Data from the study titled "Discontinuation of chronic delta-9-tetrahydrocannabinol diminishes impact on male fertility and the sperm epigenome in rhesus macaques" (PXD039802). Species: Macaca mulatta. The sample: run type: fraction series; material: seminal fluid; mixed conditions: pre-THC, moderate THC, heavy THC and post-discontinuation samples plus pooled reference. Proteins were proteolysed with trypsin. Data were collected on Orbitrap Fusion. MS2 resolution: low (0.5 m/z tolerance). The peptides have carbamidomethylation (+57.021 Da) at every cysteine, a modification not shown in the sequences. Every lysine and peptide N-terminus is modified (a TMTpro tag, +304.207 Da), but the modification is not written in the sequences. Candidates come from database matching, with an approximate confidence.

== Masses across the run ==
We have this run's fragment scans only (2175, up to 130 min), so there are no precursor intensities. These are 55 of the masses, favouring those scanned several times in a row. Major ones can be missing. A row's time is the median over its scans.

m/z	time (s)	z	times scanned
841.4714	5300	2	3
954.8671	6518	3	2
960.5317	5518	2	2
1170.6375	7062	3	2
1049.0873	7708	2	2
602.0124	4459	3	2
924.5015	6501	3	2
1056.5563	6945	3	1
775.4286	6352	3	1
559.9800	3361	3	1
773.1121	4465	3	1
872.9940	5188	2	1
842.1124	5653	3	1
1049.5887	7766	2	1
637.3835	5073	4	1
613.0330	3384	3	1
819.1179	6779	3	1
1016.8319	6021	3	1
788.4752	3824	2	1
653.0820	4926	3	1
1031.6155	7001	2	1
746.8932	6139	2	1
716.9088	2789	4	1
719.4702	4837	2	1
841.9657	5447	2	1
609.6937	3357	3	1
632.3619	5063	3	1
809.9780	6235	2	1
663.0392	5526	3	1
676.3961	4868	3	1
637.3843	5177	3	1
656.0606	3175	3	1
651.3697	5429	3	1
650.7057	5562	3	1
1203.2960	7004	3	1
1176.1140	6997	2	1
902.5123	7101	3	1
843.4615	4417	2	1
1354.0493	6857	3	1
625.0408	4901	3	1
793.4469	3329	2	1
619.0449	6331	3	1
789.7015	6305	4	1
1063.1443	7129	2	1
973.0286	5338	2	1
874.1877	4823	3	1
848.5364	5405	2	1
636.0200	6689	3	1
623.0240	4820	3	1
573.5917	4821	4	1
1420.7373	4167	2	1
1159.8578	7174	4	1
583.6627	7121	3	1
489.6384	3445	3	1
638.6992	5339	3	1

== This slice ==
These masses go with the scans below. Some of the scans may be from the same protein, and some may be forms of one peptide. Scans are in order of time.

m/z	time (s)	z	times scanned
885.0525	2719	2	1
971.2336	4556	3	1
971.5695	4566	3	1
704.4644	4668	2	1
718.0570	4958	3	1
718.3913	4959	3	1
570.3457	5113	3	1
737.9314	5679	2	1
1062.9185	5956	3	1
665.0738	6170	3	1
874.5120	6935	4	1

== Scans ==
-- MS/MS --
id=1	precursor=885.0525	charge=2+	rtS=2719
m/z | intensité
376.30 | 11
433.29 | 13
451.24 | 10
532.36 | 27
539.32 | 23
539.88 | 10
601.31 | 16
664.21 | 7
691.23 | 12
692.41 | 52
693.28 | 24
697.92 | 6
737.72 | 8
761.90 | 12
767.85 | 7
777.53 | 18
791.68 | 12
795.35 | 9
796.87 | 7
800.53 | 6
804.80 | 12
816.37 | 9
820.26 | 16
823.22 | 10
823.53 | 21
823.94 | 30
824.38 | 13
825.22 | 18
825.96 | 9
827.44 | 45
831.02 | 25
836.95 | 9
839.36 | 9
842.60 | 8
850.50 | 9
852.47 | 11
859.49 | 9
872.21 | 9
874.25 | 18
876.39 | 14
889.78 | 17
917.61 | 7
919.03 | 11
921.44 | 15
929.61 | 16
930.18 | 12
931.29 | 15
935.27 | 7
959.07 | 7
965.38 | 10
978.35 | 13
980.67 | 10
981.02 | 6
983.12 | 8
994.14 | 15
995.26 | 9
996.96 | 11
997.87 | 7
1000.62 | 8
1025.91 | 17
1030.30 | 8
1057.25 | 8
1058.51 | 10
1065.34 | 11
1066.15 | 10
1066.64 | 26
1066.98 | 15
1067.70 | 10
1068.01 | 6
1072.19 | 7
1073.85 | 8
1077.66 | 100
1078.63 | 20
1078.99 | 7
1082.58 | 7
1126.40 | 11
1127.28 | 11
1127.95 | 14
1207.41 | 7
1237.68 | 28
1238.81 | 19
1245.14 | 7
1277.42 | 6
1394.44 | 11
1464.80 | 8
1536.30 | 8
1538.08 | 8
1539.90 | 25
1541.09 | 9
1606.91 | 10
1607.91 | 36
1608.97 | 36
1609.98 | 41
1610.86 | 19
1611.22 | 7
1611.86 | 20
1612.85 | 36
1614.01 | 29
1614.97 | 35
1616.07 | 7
Peak labels: b1 = 376.30, b2 = 433.29, y1 = 451.24, b3 = 532.36, y4^2+ = 539.32, b4 = 692.41, b4 isotope = 693.28, y3 = 980.67, y4 = 1077.66, y4 isotope = 1078.63, y5 = 1237.68, y5 isotope = 1238.81
Peptide: AGVCPPKK
Confidence in the match: 90%
Next best: -
From: WAP four-disulfide core domain protein 5 (SLPI, A0A5F7ZQ54)

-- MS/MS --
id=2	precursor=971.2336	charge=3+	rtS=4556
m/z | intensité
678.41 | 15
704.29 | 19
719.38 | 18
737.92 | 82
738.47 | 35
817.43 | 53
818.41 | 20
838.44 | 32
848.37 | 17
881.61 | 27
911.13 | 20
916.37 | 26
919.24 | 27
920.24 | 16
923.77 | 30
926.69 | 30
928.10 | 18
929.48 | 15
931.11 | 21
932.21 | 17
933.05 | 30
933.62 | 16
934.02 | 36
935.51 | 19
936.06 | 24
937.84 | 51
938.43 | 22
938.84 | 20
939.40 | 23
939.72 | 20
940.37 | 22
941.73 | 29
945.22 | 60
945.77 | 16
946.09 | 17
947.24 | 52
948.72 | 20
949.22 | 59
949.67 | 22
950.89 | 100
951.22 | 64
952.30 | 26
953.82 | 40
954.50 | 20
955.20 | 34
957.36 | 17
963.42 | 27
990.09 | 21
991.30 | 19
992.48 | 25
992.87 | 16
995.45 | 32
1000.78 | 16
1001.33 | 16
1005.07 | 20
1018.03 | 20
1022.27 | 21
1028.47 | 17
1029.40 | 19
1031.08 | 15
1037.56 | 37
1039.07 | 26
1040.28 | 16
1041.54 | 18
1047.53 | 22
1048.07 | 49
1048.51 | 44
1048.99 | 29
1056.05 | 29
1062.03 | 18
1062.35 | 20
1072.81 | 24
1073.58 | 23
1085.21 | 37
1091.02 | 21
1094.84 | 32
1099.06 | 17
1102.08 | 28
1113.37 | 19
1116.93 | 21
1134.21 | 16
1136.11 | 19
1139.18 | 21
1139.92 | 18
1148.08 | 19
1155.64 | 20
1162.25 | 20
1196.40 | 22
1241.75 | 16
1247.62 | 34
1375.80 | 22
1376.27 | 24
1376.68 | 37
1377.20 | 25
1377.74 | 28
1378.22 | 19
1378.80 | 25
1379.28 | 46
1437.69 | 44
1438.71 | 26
Peak labels: y4 = 678.41, b4 = 704.29, y12^2+ = 719.38, b8^2+ = 737.92, b5 = 817.43, b5 isotope = 818.41, y5 = 838.44, y13^2+ = 935.51, b13^2+ = 937.84, b15^2+ = 1037.56, y15^2+ = 1048.07, y19^2+ = 1247.62, y12 = 1437.69, y12 isotope = 1438.71
Peptide: ITANLPQKPSGGTSICGGLK
Confidence in the match: 99%
Next best: -
From: VWFA domain-containing protein (LOC715292, F6Q2F7)

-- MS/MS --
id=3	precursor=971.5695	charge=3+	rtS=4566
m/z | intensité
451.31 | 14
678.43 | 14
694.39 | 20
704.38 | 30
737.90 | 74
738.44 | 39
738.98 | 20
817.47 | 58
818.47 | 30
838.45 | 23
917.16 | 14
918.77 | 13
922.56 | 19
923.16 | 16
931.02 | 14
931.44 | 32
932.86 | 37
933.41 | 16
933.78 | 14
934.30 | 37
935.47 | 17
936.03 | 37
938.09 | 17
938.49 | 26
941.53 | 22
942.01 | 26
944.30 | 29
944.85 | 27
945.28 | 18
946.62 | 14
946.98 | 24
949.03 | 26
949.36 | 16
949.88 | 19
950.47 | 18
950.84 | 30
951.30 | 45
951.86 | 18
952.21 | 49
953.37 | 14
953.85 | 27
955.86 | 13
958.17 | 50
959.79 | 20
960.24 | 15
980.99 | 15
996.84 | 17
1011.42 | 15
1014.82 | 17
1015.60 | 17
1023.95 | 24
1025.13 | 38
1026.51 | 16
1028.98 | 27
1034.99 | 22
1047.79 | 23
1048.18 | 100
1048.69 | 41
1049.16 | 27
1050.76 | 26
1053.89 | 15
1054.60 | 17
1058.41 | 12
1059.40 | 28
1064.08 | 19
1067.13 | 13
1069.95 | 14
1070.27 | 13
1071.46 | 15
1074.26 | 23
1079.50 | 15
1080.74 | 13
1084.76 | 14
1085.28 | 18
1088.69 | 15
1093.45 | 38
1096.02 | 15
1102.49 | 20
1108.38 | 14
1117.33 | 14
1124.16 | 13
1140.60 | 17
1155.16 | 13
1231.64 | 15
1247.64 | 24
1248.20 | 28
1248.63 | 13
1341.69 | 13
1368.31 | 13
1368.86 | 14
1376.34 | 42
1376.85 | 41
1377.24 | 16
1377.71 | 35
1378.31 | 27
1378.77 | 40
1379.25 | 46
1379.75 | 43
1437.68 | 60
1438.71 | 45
Peak labels: y1 = 451.31, y4 = 678.43, b4 = 704.38, b8^2+ = 737.90, b5 = 817.47, b5 isotope = 818.47, y5 = 838.45, y13^2+ = 936.03, y6 = 951.30, b14^2+ = 980.99, y15^2+ = 1048.18, y19^2+ = 1247.64, y12 = 1437.68, y12 isotope = 1438.71
Peptide: ITANLPQKPSGGTSICGGLK selected as M+1
Confidence in the match: 80%
Next best: -
From: VWFA domain-containing protein (LOC715292, F6Q2F7), if the peptide is right

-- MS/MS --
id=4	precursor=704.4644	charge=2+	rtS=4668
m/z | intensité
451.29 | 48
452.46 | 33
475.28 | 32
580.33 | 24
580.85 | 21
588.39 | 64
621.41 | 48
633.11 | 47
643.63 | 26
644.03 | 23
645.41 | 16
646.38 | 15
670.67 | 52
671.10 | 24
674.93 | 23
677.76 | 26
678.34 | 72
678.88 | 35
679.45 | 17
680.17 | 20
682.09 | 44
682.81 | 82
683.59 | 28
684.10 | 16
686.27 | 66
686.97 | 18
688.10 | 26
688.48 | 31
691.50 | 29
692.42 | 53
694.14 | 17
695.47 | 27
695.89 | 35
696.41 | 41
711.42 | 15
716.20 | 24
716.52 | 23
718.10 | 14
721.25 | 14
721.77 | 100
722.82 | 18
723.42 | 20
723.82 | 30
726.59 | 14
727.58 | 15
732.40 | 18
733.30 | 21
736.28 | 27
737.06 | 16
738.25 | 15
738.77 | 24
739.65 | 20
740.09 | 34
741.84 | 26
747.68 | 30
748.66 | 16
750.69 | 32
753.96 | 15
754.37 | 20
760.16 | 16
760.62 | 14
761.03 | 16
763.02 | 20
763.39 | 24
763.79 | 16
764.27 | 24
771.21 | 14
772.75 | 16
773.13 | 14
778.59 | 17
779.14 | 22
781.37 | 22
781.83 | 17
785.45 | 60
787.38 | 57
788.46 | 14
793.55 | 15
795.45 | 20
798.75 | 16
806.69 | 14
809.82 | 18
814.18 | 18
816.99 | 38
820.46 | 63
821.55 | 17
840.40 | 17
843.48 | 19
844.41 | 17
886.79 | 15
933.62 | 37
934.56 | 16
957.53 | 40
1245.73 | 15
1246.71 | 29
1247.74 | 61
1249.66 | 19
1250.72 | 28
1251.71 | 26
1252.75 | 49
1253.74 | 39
Peak labels: y1 = 451.29, b2 = 475.28, b3 = 588.39, y3 = 621.41, b4 = 645.41, y4 = 692.42, p-H2O^2+ = 695.47, b5 = 716.52, y5 = 763.39, b6 = 787.38, b6 isotope = 788.46, y6 = 820.46, y6 isotope = 821.55, y7 = 933.62, y7 isotope = 934.56, b8 = 957.53
Peptide: GILGAAGLK
Confidence in the match: 99%
Next best: -
From: Collagen type IV alpha 3 chain (COL4A3, A0A5F8A8G3)

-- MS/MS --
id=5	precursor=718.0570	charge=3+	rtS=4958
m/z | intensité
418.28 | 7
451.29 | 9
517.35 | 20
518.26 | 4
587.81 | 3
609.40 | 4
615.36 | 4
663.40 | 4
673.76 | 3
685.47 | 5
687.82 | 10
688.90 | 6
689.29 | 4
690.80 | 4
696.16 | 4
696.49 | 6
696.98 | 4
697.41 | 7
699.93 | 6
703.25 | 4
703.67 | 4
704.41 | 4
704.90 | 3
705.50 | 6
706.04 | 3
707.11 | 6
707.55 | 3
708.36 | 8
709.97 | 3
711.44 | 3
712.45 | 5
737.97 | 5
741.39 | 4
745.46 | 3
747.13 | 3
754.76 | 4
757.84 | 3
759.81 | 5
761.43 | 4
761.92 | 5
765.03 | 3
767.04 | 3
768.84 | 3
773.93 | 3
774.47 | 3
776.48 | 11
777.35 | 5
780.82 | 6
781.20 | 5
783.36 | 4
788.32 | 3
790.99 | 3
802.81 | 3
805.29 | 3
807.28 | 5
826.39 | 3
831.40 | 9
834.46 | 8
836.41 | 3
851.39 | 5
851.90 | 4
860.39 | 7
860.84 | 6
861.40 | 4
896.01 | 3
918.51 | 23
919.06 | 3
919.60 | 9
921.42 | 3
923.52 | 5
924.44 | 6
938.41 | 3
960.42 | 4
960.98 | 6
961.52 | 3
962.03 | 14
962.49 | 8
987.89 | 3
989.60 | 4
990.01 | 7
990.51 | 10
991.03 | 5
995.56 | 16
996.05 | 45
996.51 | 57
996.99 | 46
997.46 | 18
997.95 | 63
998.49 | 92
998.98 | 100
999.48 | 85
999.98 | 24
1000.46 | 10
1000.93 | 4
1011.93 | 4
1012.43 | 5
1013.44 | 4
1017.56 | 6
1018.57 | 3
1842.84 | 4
Peak labels: y1 = 451.29, y7^2+ = 615.36, b4 = 663.40, y9^2+ = 745.46, b5 = 776.48, b5 isotope = 777.35, y11^2+ = 831.40, y4-NH3 = 834.46, y12^2+ = 896.01, b6 = 923.52
Peptide: GETALFMCSPFRK
Confidence in the match: 90%
Next best: -
From: Beta-defensin (DEFB132, A0A5F7ZRE1)

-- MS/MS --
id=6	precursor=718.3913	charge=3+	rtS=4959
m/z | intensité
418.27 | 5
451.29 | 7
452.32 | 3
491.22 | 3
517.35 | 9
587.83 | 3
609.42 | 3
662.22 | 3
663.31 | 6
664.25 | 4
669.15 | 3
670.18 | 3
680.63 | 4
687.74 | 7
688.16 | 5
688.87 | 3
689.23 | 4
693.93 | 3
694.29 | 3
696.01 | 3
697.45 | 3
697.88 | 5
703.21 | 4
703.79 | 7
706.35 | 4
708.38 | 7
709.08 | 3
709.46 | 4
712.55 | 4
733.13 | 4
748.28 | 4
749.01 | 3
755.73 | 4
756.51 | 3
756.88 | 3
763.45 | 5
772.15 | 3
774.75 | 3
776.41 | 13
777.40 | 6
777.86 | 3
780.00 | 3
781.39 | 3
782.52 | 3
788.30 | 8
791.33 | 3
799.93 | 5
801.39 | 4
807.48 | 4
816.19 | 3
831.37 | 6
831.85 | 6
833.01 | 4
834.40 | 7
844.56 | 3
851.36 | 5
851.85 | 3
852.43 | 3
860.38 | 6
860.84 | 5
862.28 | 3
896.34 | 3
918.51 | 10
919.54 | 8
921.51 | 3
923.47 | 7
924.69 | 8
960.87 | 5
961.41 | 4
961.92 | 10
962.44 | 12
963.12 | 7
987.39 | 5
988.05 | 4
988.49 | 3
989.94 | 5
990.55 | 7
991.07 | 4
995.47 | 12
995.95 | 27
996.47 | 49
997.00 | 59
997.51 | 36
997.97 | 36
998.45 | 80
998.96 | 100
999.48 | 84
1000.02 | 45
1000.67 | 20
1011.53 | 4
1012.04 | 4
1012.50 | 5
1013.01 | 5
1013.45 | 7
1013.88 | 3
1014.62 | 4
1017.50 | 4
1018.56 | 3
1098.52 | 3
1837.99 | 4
Peak labels: y1 = 451.29, y1 isotope = 452.32, b2 = 491.22, b4 = 663.31, b4 isotope = 664.25, b5 = 776.41, b5 isotope = 777.40, b6 = 923.47, y6 = 1098.52
Peptide: GETALFMCSPFRK selected as M+1
Confidence in the match: 80%
Next best: -
From: Beta-defensin (DEFB132, A0A5F7ZRE1), if the peptide is right

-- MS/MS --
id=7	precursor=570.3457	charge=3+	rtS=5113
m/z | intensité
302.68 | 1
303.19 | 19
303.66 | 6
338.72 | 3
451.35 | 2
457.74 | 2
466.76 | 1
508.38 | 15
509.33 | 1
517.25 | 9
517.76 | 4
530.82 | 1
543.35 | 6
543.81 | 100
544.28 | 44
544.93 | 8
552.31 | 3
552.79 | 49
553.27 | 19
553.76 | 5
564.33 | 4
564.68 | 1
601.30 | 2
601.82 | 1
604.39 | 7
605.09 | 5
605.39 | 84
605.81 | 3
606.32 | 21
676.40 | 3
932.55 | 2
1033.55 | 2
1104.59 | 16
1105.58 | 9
Peak labels: y3^2+ = 303.19, y4^2+ = 338.72, y1 = 451.35, y2 = 508.38, y2 isotope = 509.33, b7-H2O^2+ = 543.81, b7^2+ = 552.79, p-H2O^3+ = 564.33, y3 = 605.39, y4 = 676.40, b5 = 932.55, b6 = 1033.55, b7 = 1104.59, b7 isotope = 1105.58
Peptide: IQLSWTAPGK
Confidence in the match: 99%
Next best: -
From: VWFA domain-containing protein (LOC715292, F6Q2F7)

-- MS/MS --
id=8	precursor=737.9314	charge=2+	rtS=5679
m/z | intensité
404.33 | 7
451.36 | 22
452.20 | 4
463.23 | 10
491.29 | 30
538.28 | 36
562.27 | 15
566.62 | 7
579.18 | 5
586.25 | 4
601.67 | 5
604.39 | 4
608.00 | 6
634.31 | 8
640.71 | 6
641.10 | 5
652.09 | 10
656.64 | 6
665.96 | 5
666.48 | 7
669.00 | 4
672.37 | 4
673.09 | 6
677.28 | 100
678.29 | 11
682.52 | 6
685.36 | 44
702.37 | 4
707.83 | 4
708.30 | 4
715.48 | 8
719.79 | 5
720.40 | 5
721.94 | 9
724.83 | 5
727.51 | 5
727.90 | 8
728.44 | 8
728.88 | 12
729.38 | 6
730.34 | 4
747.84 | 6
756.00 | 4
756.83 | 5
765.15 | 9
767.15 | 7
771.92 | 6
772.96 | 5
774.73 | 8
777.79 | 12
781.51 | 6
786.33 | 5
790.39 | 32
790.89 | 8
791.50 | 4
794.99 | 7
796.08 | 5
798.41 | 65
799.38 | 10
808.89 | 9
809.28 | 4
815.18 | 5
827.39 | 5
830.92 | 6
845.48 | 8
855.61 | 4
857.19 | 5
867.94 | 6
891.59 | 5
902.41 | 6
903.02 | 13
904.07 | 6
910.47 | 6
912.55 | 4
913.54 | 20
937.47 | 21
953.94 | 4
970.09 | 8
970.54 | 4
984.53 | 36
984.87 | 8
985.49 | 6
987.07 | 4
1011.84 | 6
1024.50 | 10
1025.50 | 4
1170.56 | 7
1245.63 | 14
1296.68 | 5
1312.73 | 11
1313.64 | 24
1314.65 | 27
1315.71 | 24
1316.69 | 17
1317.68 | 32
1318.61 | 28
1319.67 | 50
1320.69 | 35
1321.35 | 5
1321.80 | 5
Peak labels: y1 = 451.36, y1 isotope = 452.20, a1 = 463.23, b1 = 491.29, y2 = 538.28, b2 = 562.27, b3 = 677.28, b3 isotope = 678.29, y3 = 685.36, p-H2O^2+ = 728.88, b4 = 790.39, y4 = 798.41, y4 isotope = 799.38, y5 = 913.54, b5 = 937.47, y6 = 984.53, b6 = 1024.50, b6 isotope = 1025.50
Peptide: WADIFSK
Confidence in the match: 99%
Next best: -
From: Phospholipase B-like (PLBD1, F6TC57)

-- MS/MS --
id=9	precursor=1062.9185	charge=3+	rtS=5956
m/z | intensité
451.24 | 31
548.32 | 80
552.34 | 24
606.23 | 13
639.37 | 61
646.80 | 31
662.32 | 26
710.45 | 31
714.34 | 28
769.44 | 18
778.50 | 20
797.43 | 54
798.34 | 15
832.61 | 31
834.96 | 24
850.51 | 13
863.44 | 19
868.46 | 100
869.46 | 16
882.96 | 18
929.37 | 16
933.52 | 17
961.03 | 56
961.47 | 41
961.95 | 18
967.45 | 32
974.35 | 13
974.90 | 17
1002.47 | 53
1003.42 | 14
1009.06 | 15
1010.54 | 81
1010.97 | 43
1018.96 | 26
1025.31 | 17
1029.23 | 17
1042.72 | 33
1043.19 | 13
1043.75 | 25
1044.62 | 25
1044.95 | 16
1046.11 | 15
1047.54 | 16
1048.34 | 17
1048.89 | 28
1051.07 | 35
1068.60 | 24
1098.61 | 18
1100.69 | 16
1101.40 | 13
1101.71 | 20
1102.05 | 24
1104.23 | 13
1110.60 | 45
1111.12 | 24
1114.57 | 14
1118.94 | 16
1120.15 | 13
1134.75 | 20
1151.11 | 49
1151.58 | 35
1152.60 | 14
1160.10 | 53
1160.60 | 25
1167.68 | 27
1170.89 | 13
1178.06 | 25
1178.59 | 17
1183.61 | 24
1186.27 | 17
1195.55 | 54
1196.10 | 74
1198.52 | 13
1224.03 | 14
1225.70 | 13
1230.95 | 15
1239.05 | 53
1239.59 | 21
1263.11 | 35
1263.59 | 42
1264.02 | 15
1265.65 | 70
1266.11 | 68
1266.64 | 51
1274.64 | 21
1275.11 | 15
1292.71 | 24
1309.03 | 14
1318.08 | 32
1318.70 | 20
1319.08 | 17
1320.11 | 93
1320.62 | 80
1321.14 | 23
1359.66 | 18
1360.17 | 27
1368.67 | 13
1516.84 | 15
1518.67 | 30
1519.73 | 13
Peak labels: -
Peptide: not identified

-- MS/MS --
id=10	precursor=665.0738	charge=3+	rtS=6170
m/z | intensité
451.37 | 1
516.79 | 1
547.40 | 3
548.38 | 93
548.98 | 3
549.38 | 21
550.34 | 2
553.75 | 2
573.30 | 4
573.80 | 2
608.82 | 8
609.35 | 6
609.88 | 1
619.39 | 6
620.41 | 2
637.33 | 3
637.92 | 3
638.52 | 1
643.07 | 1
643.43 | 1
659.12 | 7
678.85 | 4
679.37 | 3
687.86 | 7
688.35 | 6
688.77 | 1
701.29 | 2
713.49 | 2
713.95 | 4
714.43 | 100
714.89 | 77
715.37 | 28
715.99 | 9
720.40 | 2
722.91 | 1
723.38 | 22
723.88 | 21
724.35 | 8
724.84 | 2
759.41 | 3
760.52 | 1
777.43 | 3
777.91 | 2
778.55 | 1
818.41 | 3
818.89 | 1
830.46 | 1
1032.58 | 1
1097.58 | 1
Peak labels: y2 = 548.38, b8^2+ = 573.30, b9^2+ = 608.82, y3 = 619.39, y3 isotope = 620.41, b10^2+ = 637.33, p-H2O^3+ = 659.12, b11-H2O^2+ = 678.85, b11^2+ = 687.86, b12-H2O^2+ = 714.43, y4 = 720.40, b12^2+ = 723.38, y5-H2O = 759.41, y5-H2O isotope = 760.52, y5 = 777.43
Peptide: PVVLFGDLAGTAPK
Confidence in the match: 99%
Next best: -
From: Alpha-mannosidase (MAN2B2, F7GM36)

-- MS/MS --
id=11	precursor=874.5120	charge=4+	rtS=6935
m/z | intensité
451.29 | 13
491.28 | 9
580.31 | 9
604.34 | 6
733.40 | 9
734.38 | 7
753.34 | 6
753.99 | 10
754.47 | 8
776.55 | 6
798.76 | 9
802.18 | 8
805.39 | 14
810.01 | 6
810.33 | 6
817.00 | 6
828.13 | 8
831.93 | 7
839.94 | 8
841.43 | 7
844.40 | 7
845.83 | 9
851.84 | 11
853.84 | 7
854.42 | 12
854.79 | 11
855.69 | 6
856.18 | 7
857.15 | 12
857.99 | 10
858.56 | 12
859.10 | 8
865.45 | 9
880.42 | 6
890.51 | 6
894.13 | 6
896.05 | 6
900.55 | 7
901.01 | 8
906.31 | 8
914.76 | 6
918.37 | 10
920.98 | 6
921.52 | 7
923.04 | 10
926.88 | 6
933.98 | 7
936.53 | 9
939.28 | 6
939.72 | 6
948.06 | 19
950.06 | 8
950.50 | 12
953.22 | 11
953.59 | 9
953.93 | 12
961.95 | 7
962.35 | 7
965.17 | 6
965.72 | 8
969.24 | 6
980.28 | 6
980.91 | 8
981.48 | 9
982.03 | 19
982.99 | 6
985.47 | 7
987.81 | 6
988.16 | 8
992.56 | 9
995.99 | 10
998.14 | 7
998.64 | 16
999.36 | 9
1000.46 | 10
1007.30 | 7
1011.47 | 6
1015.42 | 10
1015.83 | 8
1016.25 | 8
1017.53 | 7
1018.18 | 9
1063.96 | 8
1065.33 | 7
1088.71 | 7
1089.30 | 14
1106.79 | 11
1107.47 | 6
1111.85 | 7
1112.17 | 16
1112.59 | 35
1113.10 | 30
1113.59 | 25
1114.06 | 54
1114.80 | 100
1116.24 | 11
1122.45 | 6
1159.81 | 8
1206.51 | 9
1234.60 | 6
Peak labels: y1 = 451.29, b2 = 491.28, b3 = 604.34, b4 = 733.40, b6 = 992.56, y4 = 1159.81, b8 = 1234.60
Peptide: ADLEMQIENLKEELAYLKK
Confidence in the match: 90%
Next best: -
From: Keratin, type I cytoskeletal 17 (KRT17, H9Z8S0) (or a close relative)

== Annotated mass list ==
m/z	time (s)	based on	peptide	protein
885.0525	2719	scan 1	AGVCPPKK	SLPI
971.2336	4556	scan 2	ITANLPQKPSGGTSICGGLK	VWFA domain-containing protein (F6Q2F7)
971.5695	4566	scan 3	ITANLPQKPSGGTSICGGLK selected as M+1 (uncertain)	VWFA domain-containing protein (F6Q2F7), if the peptide is right
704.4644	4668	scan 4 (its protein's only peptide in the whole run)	GILGAAGLK	COL4A3 (rests on one peptide)
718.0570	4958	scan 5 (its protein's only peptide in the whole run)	GETALFMCSPFRK	DEFB132 (rests on one peptide)
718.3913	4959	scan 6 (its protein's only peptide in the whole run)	GETALFMCSPFRK selected as M+1 (uncertain)	DEFB132, if the peptide is right (rests on one peptide)
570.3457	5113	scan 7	IQLSWTAPGK	VWFA domain-containing protein (F6Q2F7)
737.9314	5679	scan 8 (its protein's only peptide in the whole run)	WADIFSK	PLBD1 (rests on one peptide)
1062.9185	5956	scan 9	unknown	-
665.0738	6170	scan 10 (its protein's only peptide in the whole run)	PVVLFGDLAGTAPK	MAN2B2 (rests on one peptide)
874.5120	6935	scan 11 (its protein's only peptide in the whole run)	ADLEMQIENLKEELAYLKK	KRT17 (or a close relative) (rests on one peptide)

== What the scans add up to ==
- Scans 2 and 7: 2 peptides of VWFA domain-containing protein (LOC715292, F6Q2F7). These scans cover residues 415-434 and 816-825 of its 944 residues. Scan 3 may belong here too.